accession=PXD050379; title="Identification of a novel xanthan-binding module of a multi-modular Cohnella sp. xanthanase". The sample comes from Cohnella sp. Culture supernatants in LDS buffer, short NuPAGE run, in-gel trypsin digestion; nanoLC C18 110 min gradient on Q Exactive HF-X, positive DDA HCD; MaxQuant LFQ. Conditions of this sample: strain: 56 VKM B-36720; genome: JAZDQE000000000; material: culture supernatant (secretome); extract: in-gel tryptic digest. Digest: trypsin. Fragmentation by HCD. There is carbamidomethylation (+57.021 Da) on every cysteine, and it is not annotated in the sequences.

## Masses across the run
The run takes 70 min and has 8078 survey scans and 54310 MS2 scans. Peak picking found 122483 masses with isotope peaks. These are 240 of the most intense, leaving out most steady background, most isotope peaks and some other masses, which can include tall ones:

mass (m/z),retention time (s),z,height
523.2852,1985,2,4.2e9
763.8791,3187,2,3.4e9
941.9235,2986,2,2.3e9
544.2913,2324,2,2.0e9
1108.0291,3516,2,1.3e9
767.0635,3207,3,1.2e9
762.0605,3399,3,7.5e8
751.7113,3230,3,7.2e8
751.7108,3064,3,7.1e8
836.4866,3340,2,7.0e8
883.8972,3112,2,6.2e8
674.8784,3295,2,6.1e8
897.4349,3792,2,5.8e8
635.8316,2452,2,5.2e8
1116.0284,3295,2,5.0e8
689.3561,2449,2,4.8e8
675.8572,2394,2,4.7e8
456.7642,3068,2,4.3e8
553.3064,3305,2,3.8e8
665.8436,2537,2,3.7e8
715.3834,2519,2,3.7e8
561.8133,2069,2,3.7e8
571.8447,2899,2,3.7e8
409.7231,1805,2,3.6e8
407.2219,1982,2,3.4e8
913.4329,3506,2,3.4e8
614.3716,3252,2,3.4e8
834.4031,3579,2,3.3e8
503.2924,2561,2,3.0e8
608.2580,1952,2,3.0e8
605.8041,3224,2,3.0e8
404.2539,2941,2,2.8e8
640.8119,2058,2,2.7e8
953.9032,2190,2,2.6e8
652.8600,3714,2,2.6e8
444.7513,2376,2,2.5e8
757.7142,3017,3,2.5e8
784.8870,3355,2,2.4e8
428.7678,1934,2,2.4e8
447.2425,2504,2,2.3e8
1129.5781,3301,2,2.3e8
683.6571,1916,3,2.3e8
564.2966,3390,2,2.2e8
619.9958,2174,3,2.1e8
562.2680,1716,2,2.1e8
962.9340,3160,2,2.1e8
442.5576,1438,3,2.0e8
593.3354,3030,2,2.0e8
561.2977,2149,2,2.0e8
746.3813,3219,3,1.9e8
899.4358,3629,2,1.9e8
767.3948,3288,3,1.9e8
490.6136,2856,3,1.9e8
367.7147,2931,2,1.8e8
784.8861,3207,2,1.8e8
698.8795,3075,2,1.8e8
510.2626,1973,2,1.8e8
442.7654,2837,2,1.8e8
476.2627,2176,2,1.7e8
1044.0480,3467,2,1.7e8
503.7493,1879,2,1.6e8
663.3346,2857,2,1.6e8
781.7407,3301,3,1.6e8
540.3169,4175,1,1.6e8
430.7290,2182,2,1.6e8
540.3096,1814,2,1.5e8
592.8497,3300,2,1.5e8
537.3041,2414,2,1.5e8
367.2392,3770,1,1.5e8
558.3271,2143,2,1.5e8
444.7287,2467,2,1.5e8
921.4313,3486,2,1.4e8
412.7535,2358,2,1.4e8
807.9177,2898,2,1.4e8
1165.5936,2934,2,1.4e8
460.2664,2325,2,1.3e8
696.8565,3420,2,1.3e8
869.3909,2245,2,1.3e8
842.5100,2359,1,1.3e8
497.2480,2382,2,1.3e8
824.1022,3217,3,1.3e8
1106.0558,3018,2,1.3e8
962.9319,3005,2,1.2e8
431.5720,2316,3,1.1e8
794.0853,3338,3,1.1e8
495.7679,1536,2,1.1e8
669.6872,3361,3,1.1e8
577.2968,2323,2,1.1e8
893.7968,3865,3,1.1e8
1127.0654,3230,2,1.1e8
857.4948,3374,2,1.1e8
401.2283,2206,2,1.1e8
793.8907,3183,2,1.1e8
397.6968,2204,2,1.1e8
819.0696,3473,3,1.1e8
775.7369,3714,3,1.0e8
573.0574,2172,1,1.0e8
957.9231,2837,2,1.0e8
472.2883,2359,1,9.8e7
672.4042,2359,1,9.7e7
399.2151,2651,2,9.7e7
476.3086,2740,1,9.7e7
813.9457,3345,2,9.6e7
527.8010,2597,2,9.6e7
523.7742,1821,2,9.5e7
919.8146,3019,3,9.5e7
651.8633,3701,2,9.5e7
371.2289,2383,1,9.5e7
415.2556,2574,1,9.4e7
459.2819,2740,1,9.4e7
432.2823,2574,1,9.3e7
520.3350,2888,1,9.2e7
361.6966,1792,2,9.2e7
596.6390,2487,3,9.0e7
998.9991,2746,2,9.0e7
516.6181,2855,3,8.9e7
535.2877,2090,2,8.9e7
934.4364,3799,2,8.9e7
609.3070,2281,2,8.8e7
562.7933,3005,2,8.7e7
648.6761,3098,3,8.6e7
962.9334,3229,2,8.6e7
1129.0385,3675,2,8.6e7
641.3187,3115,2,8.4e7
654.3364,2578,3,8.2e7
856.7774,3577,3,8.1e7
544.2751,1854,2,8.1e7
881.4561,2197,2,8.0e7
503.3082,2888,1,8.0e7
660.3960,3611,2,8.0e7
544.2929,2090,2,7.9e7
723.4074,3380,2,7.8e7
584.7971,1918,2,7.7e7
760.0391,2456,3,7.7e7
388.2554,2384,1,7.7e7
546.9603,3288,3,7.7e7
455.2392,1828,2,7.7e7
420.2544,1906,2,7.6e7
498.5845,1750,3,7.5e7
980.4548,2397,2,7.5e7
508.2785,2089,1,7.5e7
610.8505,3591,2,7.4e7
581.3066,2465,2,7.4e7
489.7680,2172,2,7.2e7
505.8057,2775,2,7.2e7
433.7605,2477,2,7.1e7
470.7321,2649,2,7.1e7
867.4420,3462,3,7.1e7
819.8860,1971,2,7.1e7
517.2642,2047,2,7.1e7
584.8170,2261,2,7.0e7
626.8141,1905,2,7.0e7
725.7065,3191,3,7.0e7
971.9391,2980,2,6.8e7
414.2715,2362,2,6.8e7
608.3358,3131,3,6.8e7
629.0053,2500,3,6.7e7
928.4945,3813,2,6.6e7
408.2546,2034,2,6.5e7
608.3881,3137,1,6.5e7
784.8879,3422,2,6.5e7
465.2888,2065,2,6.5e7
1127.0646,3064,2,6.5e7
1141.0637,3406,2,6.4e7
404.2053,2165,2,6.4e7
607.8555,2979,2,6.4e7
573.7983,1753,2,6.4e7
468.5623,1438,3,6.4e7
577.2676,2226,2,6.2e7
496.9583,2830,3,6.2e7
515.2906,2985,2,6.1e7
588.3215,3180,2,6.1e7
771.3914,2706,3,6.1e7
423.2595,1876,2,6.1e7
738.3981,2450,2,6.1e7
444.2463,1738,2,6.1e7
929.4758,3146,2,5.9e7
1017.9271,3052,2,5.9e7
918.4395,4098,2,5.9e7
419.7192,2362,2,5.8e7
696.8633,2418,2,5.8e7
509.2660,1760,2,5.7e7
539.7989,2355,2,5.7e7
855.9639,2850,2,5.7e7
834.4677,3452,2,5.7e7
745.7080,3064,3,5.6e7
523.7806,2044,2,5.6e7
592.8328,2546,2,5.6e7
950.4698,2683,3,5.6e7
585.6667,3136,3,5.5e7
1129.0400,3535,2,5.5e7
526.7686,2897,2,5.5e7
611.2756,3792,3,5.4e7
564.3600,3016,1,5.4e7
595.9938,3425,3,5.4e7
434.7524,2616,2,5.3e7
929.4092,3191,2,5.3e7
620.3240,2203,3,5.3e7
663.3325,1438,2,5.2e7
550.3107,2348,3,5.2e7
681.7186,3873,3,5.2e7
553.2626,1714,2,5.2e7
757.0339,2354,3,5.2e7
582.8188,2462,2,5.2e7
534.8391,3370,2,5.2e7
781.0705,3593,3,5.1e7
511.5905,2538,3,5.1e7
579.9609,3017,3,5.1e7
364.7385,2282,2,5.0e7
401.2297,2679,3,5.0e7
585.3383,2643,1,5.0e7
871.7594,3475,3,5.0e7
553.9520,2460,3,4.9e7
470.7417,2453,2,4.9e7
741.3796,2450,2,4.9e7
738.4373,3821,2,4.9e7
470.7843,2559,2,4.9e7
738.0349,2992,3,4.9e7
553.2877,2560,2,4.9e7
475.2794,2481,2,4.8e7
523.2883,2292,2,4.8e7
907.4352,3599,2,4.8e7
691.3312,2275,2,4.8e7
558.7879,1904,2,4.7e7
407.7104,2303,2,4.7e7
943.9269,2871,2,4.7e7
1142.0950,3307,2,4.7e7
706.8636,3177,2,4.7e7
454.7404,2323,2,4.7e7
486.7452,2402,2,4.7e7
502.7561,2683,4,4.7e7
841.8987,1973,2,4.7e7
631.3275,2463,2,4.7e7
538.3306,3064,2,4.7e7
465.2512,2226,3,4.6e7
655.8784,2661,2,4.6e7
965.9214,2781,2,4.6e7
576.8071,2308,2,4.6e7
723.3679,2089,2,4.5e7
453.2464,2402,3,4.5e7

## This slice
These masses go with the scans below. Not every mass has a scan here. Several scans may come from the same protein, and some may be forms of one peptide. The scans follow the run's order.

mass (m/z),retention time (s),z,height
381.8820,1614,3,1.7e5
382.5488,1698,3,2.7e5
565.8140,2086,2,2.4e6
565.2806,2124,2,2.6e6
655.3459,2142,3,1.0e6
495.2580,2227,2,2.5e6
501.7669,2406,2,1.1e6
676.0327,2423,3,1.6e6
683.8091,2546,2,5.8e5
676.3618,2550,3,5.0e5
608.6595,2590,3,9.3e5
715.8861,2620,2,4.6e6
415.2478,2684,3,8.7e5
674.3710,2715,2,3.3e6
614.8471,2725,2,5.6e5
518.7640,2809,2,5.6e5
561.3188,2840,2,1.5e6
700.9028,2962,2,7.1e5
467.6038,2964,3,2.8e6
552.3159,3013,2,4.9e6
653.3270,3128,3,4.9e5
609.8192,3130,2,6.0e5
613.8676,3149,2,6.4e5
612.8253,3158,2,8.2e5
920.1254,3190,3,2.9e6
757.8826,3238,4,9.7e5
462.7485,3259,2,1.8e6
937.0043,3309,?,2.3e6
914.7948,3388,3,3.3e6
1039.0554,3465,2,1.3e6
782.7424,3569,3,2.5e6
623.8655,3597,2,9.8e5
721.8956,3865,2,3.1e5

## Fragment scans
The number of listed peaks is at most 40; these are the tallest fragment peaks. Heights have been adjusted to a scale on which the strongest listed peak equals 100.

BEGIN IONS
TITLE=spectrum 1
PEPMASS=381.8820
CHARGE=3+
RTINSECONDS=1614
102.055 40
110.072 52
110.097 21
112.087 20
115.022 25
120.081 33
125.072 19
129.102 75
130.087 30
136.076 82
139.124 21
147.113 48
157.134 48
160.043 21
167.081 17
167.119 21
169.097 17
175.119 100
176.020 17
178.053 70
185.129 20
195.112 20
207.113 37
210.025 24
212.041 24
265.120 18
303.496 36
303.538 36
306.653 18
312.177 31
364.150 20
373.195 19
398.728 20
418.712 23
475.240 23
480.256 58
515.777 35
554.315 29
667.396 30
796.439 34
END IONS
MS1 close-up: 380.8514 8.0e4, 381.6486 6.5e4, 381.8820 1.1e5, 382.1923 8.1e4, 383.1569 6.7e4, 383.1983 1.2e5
Ions assigned:
y1	175.119
y2	312.177
y4	554.315
y5	667.396
y6	796.439
y6²⁺	398.728
y7²⁺	480.256
y8²⁺	515.777
b2	185.129
b2-H2O	167.119
a2	157.134
int(AYE)	364.150
imm. E	102.055
imm. H	110.072
imm. R-NH3	112.087
imm. Y	136.076
Peptide: LAYEINKHR 0.99

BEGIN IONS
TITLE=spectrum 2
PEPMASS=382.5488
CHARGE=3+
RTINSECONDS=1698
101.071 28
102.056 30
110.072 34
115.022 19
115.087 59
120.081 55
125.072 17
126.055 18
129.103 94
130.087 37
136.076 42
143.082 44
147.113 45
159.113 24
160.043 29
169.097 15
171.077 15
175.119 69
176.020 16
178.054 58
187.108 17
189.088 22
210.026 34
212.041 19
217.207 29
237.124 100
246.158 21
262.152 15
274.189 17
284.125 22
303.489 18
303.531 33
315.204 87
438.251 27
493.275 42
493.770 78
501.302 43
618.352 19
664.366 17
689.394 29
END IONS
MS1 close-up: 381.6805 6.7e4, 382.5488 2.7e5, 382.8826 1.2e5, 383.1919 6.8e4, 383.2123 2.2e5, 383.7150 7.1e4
Ions assigned:
y1	175.119
y2	262.152
y5	618.352
y6	689.394
y8²⁺	438.251
b2	143.082
y9-H2O²⁺	493.275
y9-NH3²⁺	493.770
b2-H2O	125.072
a2	115.087
imm. Q	101.071
Peptide: AAQSVADKLSR 0.99

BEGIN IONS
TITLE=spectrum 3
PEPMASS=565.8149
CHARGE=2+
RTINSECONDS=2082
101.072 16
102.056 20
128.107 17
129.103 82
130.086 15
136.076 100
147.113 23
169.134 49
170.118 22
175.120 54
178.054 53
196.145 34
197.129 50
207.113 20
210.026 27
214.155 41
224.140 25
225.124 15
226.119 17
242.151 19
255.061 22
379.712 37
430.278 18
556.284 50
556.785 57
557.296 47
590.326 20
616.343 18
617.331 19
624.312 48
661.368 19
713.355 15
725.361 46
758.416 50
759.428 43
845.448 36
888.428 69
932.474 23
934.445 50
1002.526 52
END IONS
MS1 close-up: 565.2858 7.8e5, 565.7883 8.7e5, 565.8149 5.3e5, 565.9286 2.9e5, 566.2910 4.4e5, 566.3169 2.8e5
Ions assigned:
y1	175.120
y4	430.278
y7	759.428
y9	1002.526
b2-NH3	226.119
parent-NH3²⁺	557.296
imm. E	102.056
Peptide: KNETLDAALR 0.90

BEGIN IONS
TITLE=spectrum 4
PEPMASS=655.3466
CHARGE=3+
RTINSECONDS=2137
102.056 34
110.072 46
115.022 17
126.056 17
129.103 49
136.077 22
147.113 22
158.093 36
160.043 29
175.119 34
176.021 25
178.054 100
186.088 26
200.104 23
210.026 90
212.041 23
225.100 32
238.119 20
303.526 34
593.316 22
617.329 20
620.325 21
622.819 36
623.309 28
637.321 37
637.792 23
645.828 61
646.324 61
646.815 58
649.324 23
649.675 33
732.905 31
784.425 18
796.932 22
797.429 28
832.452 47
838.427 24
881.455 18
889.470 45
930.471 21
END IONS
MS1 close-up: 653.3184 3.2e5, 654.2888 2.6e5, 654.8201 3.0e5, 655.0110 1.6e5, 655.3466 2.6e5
Ions assigned:
y1	175.119
y13²⁺	732.905
y14²⁺	796.932
y15²⁺	832.452
y16²⁺	889.470
y16³⁺	593.316
b2	186.088
b16²⁺	838.427
b12-NH3²⁺	637.792
a2	158.093
parent-NH3³⁺	649.324
imm. E	102.056
imm. H	110.072
y14²⁺ isotope	797.429
Peptide: NANAQDAHEAIRPTSVLR via the M+1 peak 0.90

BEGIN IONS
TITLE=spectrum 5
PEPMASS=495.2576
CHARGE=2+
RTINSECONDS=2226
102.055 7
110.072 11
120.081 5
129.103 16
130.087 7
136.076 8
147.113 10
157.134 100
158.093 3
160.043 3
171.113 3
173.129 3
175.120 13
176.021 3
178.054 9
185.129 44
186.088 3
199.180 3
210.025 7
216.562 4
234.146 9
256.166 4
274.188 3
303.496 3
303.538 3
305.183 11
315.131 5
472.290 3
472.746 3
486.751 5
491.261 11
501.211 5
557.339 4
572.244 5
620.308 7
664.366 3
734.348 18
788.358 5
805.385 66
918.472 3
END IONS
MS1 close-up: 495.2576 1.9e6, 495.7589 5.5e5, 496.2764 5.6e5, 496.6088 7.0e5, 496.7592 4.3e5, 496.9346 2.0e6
Ions assigned:
y1	147.113
y2	234.146
y3	305.183
y4	491.261
y5	620.308
y6	734.348
y7	805.385
y8	918.472
b2	185.129
b3	256.166
y1-H2O	129.103
y1-NH3	130.087
y7-NH3	788.358
a2	157.134
int(AN-CO)	158.093
int(AN)	186.088
int(ANE)	315.131
int(ANEW)	501.211
imm. E	102.055
Peptide: ALANEWASK 0.99

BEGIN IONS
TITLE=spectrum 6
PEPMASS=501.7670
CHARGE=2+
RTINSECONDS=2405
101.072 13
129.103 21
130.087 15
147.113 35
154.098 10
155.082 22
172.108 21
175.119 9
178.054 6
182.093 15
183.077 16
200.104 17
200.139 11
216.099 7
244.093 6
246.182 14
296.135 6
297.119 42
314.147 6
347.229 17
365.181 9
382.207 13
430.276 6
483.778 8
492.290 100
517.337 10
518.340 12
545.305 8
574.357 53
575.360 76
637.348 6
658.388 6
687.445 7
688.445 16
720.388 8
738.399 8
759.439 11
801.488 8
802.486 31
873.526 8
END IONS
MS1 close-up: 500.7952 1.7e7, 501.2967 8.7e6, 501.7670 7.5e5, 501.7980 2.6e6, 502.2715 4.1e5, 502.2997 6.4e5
Relative to scan 3, the neutral mass is about 128.10 Da lighter. Shared peaks include scan 3's y1, y4 and y7.
Ions assigned:
y1	175.119
y4	430.276
y5	545.305
y6	658.388
y7	759.439
b2	244.093
a2	216.099
Peptide: NETLDAALR 0.90

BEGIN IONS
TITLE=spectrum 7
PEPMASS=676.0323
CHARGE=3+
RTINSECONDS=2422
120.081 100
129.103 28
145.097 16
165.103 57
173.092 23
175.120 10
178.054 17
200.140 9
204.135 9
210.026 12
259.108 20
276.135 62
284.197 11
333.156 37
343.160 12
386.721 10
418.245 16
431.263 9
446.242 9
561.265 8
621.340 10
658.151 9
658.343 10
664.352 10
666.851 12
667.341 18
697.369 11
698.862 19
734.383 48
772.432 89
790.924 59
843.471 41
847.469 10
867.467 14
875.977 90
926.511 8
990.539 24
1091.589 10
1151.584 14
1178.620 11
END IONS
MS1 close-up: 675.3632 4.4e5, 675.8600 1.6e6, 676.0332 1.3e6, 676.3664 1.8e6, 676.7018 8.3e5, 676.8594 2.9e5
Ions assigned:
y2	204.135
y4	431.263
y6	697.369
y8	926.511
y13²⁺	698.862
y14²⁺	734.383
y15²⁺	790.924
y16²⁺	847.469
y17²⁺	875.977
b2	276.135
b3	333.156
b4	446.242
y1-H2O	129.103
y17-NH3²⁺	867.467
b2-NH3	259.108
a4	418.245
int(GII)	284.197
imm. F	120.081
Peptide: FQGIIANGGELTKHEVQGK 0.99

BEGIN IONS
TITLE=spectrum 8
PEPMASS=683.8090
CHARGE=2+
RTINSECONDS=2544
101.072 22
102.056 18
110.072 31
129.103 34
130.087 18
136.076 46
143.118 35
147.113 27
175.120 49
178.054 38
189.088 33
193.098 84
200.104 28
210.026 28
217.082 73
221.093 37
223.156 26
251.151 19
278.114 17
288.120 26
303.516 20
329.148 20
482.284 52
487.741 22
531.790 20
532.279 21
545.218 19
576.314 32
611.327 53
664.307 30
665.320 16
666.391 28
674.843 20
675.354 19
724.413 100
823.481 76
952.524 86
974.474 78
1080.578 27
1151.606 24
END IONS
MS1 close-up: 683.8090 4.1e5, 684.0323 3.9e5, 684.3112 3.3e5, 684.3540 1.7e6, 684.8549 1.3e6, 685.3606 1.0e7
Ions assigned:
y1	175.120
y4	664.307
y7	974.474
y7²⁺	487.741
b2	221.093
b3	278.114
a2	193.098
imm. Y	136.076
Peptide: GYGDPNVYYYR 0.99
Further peaks fit a co-eluting peptide: SEAQEVLEGHLR (2+, m/z 684.35): b2 217.082, b3 288.120, y4 482.284, b5 545.218, y5 611.327, y6 724.413, y7 823.481, y8 952.524, y9 1080.578

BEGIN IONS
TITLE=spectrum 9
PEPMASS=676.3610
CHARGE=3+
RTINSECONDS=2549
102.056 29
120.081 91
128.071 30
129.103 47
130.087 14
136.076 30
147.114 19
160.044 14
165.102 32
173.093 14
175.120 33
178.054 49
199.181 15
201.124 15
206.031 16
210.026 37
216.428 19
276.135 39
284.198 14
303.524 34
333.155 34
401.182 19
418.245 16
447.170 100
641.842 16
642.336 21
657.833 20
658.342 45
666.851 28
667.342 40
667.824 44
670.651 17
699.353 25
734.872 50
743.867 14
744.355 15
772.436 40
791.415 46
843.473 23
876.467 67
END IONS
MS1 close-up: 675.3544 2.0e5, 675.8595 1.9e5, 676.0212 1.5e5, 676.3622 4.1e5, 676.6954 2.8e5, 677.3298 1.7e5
Compared with scan 7, the neutral mass is about 0.99 Da heavier. Shared peaks include that scan's b2 and b3. Moved by the same mass, divided by the ion's charge: that scan's y13²⁺ to 699.353, y14²⁺ to 734.872, y15²⁺ to 791.415, y17²⁺ to 876.467.
Ions assigned:
y1	147.114
y12²⁺	641.842
y13²⁺	699.353
y14²⁺	734.872
y15²⁺	791.415
y17²⁺	876.467
b2	276.135
b3	333.155
y1-H2O	129.103
y1-NH3	130.087
int(GII)	284.198
imm. E	102.056
imm. F	120.081
Peptide: FQGIIAN(deam)GGELTKHEVQGK 0.75

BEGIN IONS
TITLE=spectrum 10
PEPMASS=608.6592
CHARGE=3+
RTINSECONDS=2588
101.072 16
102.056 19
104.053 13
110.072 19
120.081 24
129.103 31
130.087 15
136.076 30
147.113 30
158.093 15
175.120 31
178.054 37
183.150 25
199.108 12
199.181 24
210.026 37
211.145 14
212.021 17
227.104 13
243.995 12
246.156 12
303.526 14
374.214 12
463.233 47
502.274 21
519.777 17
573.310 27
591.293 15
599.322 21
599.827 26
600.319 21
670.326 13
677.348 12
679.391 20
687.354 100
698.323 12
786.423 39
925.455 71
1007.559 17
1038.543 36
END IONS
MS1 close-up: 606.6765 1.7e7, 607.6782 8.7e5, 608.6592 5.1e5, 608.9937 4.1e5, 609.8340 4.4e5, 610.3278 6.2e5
Ions assigned:
y1	175.120
y2	246.156
y3	374.214
y4	502.274
y5	573.310
y6	687.354
y7	786.423
b2	199.108
b6	679.391
b8	925.455
b8²⁺	463.233
b9	1038.543
b9²⁺	519.777
y1-NH3	158.093
y6-NH3	670.326
int(PI-CO)	183.150
int(PI)	211.145
imm. Q	101.072
imm. M	104.053
Peptide: TPRPINMDLVNAQQAR 0.99

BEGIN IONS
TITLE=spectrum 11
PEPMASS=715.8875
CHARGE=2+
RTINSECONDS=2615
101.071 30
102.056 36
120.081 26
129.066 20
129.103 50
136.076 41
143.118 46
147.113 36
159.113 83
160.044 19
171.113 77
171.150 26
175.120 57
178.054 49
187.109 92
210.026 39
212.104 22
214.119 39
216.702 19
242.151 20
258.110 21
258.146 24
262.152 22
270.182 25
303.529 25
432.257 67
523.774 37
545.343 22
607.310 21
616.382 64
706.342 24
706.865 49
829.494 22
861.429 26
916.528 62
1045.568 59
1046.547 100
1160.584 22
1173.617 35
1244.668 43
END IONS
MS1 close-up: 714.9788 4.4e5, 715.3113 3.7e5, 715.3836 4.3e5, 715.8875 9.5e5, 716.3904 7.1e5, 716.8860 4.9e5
Ions assigned:
y1	175.120
y2	262.152
y4	432.257
y5	545.343
y6	616.382
y8	829.494
y9	916.528
y10	1045.568
y12	1173.617
y13	1244.668
b2	187.109
b3	258.146
a2	159.113
int(AG-CO)	101.071
int(AG)	129.066
int(VA-CO)	143.118
int(VA)	171.113
int(NV)	214.119
int(AIG)	242.151
int(GAE)	258.110
imm. E	102.056
Peptide: SVAGAESNVAIGLSR 0.99

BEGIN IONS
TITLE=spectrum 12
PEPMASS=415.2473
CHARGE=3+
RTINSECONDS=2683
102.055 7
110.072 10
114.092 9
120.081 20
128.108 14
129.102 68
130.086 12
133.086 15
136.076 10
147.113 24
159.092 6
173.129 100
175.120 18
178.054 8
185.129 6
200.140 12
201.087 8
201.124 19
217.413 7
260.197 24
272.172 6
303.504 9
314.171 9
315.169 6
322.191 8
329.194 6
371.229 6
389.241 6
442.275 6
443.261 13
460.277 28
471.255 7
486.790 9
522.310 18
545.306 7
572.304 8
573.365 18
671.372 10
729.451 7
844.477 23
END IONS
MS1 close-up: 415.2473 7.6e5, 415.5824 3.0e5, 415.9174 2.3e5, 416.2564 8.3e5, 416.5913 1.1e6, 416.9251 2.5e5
Ions assigned:
y1	147.113
y2	260.197
y3	389.241
y4	460.277
y5	573.365
y7	729.451
y8	844.477
y9²⁺	486.790
y10²⁺	522.310
b2	201.124
b6	572.304
b7	671.372
y1-H2O	129.102
y1-NH3	130.086
y3-H2O	371.229
a2	173.129
int(IA)	185.129
int(AK)	200.140
int(AE)	201.087
int(LAE)	314.171
int(AKD)	315.169
imm. E	102.055
Peptide: SIAKDGVLAELK 0.99

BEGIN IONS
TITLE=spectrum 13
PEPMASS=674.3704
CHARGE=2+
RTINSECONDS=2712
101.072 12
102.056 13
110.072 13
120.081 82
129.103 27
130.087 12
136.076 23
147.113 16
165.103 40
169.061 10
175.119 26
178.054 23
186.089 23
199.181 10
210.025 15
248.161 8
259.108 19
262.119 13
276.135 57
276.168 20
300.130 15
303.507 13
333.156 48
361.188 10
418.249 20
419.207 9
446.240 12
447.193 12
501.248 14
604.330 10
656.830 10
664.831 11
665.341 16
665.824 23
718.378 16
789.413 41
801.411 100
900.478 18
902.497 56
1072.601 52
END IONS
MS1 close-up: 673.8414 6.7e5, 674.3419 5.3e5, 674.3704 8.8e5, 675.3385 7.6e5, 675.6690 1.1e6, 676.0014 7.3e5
Relative to scan 7, the neutral mass is about 678.35 Da lighter. The peaks in common include that scan's b2, b3 and b4. Shifted by that mass: scan 7's y8 to 248.161 (y2 here).
Ions assigned:
y1	147.113
y2	248.161
y6	604.330
y7	718.378
y8	789.413
y9	902.497
y11	1072.601
b2	276.135
b3	333.156
b4	446.240
y1-H2O	129.103
y1-NH3	130.087
b2-NH3	259.108
a4	418.249
int(QG)	186.089
int(ANGG)	300.130
imm. Q	101.072
imm. E	102.056
imm. F	120.081
Peptide: FQGIIANGGELTK 0.99

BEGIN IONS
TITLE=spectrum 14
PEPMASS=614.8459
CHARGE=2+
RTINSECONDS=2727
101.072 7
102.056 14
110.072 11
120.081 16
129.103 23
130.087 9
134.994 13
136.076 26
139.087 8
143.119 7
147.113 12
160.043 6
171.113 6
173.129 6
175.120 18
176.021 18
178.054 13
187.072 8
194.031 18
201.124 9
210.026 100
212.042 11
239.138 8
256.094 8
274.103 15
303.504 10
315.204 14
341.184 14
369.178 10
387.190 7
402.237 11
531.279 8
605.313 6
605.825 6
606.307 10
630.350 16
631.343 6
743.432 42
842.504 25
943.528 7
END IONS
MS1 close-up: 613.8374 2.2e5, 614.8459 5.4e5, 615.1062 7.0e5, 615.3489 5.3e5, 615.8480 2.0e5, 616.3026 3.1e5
Ions assigned:
y1	147.113
y3	315.204
y4	402.237
y5	531.279
y6	630.350
y7	743.432
y8	842.504
b2	187.072
b3	274.103
b4	387.190
y1-H2O	129.103
y1-NH3	130.087
y2-NH3	201.124
b3-H2O	256.094
b4-H2O	369.178
imm. E	102.056
Peptide: ADSLVIVESPAK 0.99

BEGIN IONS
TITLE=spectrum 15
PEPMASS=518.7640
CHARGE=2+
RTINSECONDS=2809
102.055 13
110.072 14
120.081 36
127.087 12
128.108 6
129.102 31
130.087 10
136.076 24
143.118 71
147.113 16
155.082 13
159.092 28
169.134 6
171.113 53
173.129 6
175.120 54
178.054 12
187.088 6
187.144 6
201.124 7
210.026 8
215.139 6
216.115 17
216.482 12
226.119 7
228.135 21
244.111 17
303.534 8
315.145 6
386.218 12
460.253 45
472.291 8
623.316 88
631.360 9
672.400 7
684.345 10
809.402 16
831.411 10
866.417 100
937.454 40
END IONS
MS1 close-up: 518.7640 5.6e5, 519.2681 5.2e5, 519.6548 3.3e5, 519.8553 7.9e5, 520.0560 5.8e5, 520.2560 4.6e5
Ions assigned:
y1	175.120
y4	460.253
y5	623.316
y6	809.402
y7	866.417
y8	937.454
b2	171.113
b3	228.135
a2	143.118
int(GW-CO)	216.115
int(GW)	244.111
int(AGW)	315.145
imm. Y	136.076
imm. W	159.092
Peptide: VAGWYGLDR 0.99

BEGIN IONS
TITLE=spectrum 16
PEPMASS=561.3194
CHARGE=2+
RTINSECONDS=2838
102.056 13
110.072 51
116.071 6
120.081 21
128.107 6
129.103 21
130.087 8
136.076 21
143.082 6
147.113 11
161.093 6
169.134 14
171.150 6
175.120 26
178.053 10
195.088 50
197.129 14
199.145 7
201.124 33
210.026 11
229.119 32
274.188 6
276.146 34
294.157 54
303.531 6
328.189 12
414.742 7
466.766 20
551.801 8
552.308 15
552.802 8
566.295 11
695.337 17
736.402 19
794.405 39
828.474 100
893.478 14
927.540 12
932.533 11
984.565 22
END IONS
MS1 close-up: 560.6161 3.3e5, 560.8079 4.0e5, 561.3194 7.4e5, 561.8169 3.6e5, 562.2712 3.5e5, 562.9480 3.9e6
Ions assigned:
y1	175.120
y7	828.474
y7²⁺	414.742
y8	927.540
y9	984.565
b2	195.088
b3	294.157
b3-H2O	276.146
parent-H2O²⁺	552.308
parent-NH3²⁺	552.802
int(VP-CO)	169.134
int(VP)	197.129
int(TV)	201.124
imm. H	110.072
Peptide: HGVPWTVLGR 0.90

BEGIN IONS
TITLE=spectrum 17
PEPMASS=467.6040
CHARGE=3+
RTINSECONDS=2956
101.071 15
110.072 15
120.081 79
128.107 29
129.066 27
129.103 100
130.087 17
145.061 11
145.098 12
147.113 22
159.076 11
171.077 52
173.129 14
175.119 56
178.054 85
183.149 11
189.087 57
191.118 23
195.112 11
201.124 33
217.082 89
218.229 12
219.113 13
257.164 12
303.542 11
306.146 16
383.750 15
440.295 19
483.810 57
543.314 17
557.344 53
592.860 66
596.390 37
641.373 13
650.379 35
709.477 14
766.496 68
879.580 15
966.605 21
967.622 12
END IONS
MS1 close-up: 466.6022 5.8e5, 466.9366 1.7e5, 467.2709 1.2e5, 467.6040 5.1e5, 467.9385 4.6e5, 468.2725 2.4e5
Ions assigned:
y1	175.119
y5	596.390
y6	709.477
y7	766.496
y7²⁺	383.750
y8	879.580
y8²⁺	440.295
y9	966.605
y9²⁺	483.810
y10²⁺	557.344
y11²⁺	592.860
y12²⁺	650.379
b2	217.082
y2-NH3	257.164
y12-H2O²⁺	641.373
a2	189.087
int(SL-CO)	173.129
int(AF-CO)	191.118
int(PP)	195.112
int(SL)	201.124
int(AF)	219.113
int(AFS)	306.146
imm. F	120.081
Peptide: TDAFSLGLKPPVR 0.99

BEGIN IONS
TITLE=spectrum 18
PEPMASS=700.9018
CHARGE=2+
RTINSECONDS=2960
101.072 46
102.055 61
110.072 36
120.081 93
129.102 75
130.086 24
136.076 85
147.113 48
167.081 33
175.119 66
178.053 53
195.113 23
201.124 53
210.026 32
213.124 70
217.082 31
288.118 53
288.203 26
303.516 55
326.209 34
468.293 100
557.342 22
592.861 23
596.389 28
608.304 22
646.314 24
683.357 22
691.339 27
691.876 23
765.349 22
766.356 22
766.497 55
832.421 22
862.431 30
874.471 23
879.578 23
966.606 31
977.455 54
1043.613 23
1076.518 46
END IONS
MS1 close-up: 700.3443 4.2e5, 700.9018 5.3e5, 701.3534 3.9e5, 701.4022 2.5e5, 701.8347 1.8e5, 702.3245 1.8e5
Same neutral mass as scan 17, at another charge and at about the same time. The peaks in common include scan 17's b2, y1, y5, y7, y8, y9, y10²⁺ and y11²⁺.
Ions assigned:
y1	175.119
y4	468.293
y5	596.389
y7	766.497
y8	879.578
y9	966.606
y10²⁺	557.342
y11²⁺	592.861
b2	217.082
b3	288.118
imm. F	120.081
Peptide: TDAFSLGLKPPVR 0.99

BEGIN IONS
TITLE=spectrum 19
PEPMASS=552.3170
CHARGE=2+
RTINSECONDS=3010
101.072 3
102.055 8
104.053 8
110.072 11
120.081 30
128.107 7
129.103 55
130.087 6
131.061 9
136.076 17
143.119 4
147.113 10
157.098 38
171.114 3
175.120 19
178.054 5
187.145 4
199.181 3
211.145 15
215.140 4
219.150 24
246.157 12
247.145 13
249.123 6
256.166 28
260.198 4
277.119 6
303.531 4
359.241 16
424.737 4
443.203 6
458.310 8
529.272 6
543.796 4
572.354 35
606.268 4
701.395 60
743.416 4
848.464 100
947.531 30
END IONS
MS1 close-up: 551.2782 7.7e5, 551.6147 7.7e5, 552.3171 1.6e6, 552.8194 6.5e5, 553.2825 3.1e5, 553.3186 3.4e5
Ions assigned:
y1	175.120
y2	246.157
y5	572.354
y6	701.395
y7	848.464
y7²⁺	424.737
y8	947.531
b2	157.098
b3	256.166
a2	129.103
int(VA-CO)	143.119
int(VA)	171.114
int(VF-CO)	219.150
int(VF)	247.145
int(FE-CO)	249.123
int(FE)	277.119
imm. Q	101.072
imm. E	102.055
imm. F	120.081
Peptide: GVVFEQVVAR 0.99

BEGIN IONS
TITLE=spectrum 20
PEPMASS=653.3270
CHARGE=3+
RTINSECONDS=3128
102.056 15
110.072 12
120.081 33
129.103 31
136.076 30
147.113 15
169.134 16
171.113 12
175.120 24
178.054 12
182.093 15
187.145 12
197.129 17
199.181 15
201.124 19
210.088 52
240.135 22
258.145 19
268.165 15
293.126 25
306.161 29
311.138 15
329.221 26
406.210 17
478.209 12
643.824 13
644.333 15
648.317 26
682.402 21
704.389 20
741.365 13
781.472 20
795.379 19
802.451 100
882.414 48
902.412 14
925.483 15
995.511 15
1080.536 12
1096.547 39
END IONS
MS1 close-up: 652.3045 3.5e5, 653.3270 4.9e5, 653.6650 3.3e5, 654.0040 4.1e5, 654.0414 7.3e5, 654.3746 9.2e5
Ions assigned:
y1	175.120
y7	902.412
b2-H2O	197.129
a2	187.145
imm. E	102.056
imm. H	110.072
Peptide: LTTDEIVNAVCLHTSER 0.60

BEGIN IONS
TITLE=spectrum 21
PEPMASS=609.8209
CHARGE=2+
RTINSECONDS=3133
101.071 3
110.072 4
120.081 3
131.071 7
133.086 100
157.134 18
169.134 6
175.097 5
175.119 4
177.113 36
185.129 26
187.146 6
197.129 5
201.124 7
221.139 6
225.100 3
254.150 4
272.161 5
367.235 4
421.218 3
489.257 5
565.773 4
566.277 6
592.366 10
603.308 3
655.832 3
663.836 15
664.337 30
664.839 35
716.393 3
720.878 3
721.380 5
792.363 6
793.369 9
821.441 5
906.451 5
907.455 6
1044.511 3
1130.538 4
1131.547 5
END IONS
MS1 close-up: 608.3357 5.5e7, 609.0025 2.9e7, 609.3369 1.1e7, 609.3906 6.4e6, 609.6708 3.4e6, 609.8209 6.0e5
Ions assigned:
y1	175.119
y5	603.308
y6	716.393
imm. Q	101.071
Peptide: MEQLIADLER via the M+1 peak 0.45 / MTNRLEEIGR 0.20

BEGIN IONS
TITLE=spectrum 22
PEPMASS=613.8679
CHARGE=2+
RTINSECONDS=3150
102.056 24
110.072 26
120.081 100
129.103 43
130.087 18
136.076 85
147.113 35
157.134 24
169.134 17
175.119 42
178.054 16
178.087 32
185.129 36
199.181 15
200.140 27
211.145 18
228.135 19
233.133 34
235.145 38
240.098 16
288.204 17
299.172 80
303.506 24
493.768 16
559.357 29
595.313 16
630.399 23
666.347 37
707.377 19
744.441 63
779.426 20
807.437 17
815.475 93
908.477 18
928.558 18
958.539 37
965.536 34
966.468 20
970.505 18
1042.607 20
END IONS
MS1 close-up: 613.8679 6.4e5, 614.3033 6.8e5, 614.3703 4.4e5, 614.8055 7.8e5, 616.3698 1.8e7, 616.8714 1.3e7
Ions assigned:
y1	175.119
y2	288.204
y5	559.357
y6	630.399
y7	744.441
y8	815.475
y9	928.558
y10	1042.607
b2	185.129
b3	299.172
a2	157.134
Peptide: IANLANASALLR 0.99

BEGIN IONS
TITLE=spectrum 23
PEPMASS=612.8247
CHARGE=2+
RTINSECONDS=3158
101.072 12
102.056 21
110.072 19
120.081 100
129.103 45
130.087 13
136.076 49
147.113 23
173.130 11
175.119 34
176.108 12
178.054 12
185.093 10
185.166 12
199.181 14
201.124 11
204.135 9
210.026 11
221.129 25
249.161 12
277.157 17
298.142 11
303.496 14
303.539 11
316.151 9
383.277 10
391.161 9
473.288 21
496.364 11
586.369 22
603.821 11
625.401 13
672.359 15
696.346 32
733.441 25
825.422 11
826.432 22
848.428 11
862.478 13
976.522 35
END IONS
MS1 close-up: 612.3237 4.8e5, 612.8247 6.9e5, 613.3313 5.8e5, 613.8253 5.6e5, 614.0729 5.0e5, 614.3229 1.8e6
Ions assigned:
y1	175.119
y4	473.288
y5	586.369
y6	733.441
y7	862.478
y8	976.522
a2	221.129
parent-H2O²⁺	603.821
int(NEF)	391.161
imm. E	102.056
imm. F	120.081
Peptide: FTNEFINAIR 0.99

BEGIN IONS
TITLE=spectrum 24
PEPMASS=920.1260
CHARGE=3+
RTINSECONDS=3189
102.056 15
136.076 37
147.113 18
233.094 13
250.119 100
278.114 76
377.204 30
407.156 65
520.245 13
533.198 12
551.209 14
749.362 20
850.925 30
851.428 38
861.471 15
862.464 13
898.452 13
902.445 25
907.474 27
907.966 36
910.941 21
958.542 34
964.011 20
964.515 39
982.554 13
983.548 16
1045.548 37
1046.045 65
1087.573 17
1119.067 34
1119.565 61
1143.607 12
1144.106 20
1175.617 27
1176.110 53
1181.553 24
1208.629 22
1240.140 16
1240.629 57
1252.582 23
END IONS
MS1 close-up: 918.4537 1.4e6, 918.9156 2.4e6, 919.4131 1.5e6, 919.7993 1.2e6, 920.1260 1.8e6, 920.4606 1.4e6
Ions assigned:
y1	147.113
y3	377.204
y8	861.471
y15²⁺	850.925
y16²⁺	907.474
y17²⁺	964.011
y18²⁺	1045.548
y19²⁺	1119.067
y20²⁺	1175.617
y21²⁺	1240.140
b2	278.114
b3	407.156
b4	520.245
y16-H2O²⁺	898.452
y20-CH4SO²⁺	1143.607
a2	250.119
imm. E	102.056
imm. Y	136.076
y15²⁺ isotope	851.428
y17²⁺ isotope	964.515
y18²⁺ isotope	1046.045
y19²⁺ isotope	1119.565
y20-CH4SO²⁺ isotope	1144.106
y20²⁺ isotope	1176.110
Peptide: NYELM(ox)YIIRPDVDQESVQAVTEK via the M+2 peak 0.90

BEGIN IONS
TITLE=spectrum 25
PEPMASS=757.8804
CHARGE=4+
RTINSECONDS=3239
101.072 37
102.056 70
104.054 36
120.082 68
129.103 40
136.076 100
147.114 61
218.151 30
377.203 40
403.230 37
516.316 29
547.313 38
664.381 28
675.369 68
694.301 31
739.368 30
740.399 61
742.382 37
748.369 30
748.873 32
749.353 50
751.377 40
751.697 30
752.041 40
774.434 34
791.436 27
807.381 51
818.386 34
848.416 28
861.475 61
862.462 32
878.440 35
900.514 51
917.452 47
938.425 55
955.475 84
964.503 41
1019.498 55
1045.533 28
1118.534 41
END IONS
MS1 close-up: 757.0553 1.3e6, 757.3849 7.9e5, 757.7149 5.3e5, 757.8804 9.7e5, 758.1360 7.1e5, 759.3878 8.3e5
Ions assigned:
y1	147.114
y3	377.203
y5	547.313
y6	675.369
y7	774.434
y8	861.475
y18²⁺	1045.533
b5	694.301
b6	807.381
b7	938.425
b11²⁺	742.382
b13²⁺	848.416
b15²⁺	955.475
b16²⁺	1019.498
y1-H2O	129.103
b18-H2O²⁺	1118.534
imm. Q	101.072
imm. E	102.056
imm. M	104.054
imm. Y	136.076
Peptide: MRNYELMYIIRPDVDQESVQAVTEK via the M+1 peak 0.98

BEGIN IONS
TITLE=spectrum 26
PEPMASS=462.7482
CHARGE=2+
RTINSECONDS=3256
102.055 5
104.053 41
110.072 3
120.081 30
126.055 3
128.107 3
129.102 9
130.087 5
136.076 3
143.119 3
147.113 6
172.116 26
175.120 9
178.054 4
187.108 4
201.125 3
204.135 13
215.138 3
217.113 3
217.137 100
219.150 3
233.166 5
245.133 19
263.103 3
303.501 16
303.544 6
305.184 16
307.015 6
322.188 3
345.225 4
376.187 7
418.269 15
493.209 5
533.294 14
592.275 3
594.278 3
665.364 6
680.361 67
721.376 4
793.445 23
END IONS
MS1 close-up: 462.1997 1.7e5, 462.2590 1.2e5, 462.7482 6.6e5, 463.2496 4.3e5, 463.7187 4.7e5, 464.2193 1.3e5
Ions assigned:
y1	147.113
y2	204.135
y3	305.184
y4	418.269
y5	533.294
y6	680.361
y7	793.445
b2	245.133
y1-H2O	129.102
y1-NH3	130.087
y2-NH3	187.108
y4-NH3²⁺	201.125
a2	217.137
int(LT)	215.138
int(FD)	263.103
int(LFD)	376.187
imm. M	104.053
imm. F	120.081
Peptide: MLFDLTGK 0.99

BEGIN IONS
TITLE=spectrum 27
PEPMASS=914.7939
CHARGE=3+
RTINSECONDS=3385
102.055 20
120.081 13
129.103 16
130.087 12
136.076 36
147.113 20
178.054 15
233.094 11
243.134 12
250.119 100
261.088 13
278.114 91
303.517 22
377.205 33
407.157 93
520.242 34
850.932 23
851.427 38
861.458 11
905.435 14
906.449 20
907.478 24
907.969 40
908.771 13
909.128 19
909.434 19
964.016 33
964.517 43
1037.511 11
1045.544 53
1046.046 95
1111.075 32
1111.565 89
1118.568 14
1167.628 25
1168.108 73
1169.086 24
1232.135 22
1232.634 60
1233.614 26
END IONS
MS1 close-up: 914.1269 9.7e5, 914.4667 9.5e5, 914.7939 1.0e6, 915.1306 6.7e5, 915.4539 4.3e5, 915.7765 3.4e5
Ions assigned:
y1	147.113
y3	377.205
y8	861.458
y10	1118.568
y11	1233.614
y15²⁺	850.932
y16²⁺	907.478
y17²⁺	964.016
y18²⁺	1045.544
y19²⁺	1111.075
y21²⁺	1232.135
b2	278.114
b3	407.157
b4	520.242
y1-H2O	129.103
y1-NH3	130.087
b2-NH3	261.088
b7-H2O	909.434
a2	250.119
int(EL)	243.134
imm. E	102.055
imm. Y	136.076
y15²⁺ isotope	851.427
y17²⁺ isotope	964.517
y18²⁺ isotope	1046.046
y21²⁺ isotope	1232.634
Peptide: NYELMYIIRPDVDQESVQAVTEK via the M+2 peak 0.99

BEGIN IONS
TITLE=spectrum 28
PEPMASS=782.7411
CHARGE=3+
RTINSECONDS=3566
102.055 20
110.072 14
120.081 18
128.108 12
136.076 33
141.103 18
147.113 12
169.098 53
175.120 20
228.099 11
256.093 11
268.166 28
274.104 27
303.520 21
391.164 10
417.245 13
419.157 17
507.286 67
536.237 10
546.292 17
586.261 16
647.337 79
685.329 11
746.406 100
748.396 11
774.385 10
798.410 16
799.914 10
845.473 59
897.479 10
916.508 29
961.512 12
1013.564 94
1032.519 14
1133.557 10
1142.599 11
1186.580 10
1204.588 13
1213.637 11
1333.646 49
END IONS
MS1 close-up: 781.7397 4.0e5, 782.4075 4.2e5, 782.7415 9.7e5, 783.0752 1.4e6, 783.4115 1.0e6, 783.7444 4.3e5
Ions assigned:
y1	175.120
y3	417.245
y4	546.292
y5	647.337
y6	746.406
y7	845.473
y8	916.508
y9	1013.564
y9²⁺	507.286
y10	1142.599
y11	1213.637
y14²⁺	799.914
b3	274.104
b5	536.237
b7	748.396
b9	1032.519
b10	1133.557
b11	1204.588
b12	1333.646
y16-NH3²⁺	897.479
b3-H2O	256.093
b4-H2O	419.157
b11-H2O	1186.580
int(PA-CO)	141.103
int(PA)	169.098
int(PAV)	268.166
imm. E	102.055
imm. H	110.072
imm. F	120.081
imm. Y	136.076
Peptide: DGTYVLVHFTAEPAVVTELER 0.99

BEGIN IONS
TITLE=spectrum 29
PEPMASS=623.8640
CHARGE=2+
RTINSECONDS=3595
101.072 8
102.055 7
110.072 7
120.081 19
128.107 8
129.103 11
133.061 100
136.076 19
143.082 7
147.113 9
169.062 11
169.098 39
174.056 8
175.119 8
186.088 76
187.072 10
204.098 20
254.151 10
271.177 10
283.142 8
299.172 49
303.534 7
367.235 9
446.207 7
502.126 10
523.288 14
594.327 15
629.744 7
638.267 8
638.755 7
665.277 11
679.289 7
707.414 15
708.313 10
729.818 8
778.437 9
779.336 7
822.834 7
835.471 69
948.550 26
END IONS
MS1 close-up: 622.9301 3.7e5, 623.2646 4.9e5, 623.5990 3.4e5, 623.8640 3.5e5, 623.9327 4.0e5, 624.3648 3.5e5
Ions assigned:
y1	147.113
y4	523.288
y5	594.327
y6	707.414
y8	835.471
y9	948.550
b2	186.088
b3	299.172
y1-H2O	129.103
b2-NH3	169.062
a3	271.177
imm. Q	101.072
imm. F	120.081
Peptide: ANLLGALATQFK 0.99

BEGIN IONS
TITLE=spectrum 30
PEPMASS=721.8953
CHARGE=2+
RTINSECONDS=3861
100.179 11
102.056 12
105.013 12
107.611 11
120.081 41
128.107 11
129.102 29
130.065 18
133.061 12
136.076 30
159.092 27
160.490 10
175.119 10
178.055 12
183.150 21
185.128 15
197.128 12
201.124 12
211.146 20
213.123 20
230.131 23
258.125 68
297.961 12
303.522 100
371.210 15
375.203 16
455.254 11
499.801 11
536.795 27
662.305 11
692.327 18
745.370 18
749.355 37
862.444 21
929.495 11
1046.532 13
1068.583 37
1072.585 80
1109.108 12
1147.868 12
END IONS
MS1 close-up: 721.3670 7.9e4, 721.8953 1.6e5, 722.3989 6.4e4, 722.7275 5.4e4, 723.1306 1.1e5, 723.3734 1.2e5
Ions assigned:
y1	175.119
y6	749.355
y7	862.444
y9	1072.585
y9²⁺	536.795
b2	258.125
b3	371.210
a2	230.131
imm. W	159.092
Peptide: WALPLLGTPW(diox)TR 0.85

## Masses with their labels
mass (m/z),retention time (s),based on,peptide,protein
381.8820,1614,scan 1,LAYEINKHR,rpsF
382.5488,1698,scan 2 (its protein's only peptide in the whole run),AAQSVADKLSR,recN (rests on one peptide)
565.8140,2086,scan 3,KNETLDAALR,rpsU
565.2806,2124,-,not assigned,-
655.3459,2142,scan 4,NANAQDAHEAIRPTSVLR via the M+1 peak,topA
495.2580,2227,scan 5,ALANEWASK,kduD
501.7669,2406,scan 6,NETLDAALR,rpsU
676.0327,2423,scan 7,FQGIIANGGELTKHEVQGK,rpsF
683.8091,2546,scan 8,GYGDPNVYYYR,Sugar kinase (A0ABT6TES2)
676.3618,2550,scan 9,FQGIIAN(deam)GGELTKHEVQGK (uncertain),"rpsF, if the peptide is right"
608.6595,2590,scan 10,TPRPINMDLVNAQQAR,topA
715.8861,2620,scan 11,SVAGAESNVAIGLSR,Sugar kinase (A0ABT6TES2)
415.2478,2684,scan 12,SIAKDGVLAELK,rpsU
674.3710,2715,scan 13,FQGIIANGGELTK,rpsF
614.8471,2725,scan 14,ADSLVIVESPAK,topA
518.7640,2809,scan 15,VAGWYGLDR,Thiosulfate dehydrogenase [quinone] large subunit (A0A3D9HQ77)
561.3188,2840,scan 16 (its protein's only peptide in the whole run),HGVPWTVLGR,murB (rests on one peptide)
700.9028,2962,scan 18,TDAFSLGLKPPVR,a variant or close relative of Phosphate propanoyltransferase (A0A3D9KJL8)
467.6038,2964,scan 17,TDAFSLGLKPPVR,a variant or close relative of Phosphate propanoyltransferase (A0A3D9KJL8)
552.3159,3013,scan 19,GVVFEQVVAR,Phosphate propanoyltransferase (A0A3D9KJL8)
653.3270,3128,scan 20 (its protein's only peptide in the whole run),LTTDEIVNAVCLHTSER (uncertain),"DUF2653 family protein (A0ABT6TFG9), if the peptide is right (rests on one peptide)"
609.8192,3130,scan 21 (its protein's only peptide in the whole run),MEQLIADLER via the M+1 peak (only a guess),"murB, if the peptide is right (rests on one peptide)"
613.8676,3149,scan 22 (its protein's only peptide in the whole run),IANLANASALLR,GAF domain-containing protein (A0ABT6TBV7) (rests on one peptide)
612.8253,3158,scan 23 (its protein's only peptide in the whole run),FTNEFINAIR,dnaA (rests on one peptide)
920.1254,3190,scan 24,NYELM(ox)YIIRPDVDQESVQAVTEK via the M+2 peak,rpsF
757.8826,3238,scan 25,MRNYELMYIIRPDVDQESVQAVTEK via the M+1 peak,rpsF
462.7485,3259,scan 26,MLFDLTGK,kduD
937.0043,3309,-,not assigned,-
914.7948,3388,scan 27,NYELMYIIRPDVDQESVQAVTEK via the M+2 peak,rpsF
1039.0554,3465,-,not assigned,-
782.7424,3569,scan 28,DGTYVLVHFTAEPAVVTELER,rpsF
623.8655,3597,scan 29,ANLLGALATQFK,Sugar kinase (A0ABT6TES2)
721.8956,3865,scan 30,WALPLLGTPW(diox)TR,Thiosulfate dehydrogenase [quinone] large subunit (A0A3D9HQ77)

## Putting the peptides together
- Scans 1, 7, 13, 24, 25, 27 and 28: 6 peptides of Small ribosomal subunit protein bS6 (rpsF, A0ABT6TRK2, Cohnella hashimotonis). These scans cover residues 1-44 and 47-76 of its 94 residues. Scan 9 may belong here too.
- Scans 3, 6 and 12: 3 peptides of Small ribosomal subunit protein bS21 (rpsU, A0ABT6TIG7, Cohnella hashimotonis). These scans cover residues 8-17 and 22-33 of its 57 residues.
- Scans 4, 10 and 14: 3 peptides of DNA topoisomerase 1 (topA, A0ABT6THC6, Cohnella hashimotonis). These scans cover residues 2-13, 124-139 and 338-355 of its 698 residues.
- Scans 5 and 26: 2 peptides of 2-dehydro-3-deoxy-D-gluconate 5-dehydrogenase KduD (kduD, A0ABT6TMA7, Cohnella hashimotonis). These scans cover residues 1-8 and 167-175 of its 249 residues.
- Scans 8, 11 and 29: 3 peptides of Sugar kinase (KB449_10080, A0ABT6TES2, Cohnella hashimotonis). These scans cover residues 35-49, 100-110 and 291-302 of its 326 residues.
- Scans 15 and 30: 2 peptides of Thiosulfate dehydrogenase [quinone] large subunit (DFP98_1674, A0A3D9HQ77, Cohnella phaseoli). These scans cover residues 162-182 of its 186 residues.
- Scans 17, 18 and 19: 2 peptides of Phosphate propanoyltransferase (DFP98_103335, A0A3D9KJL8, Cohnella phaseoli) or of its close relatives.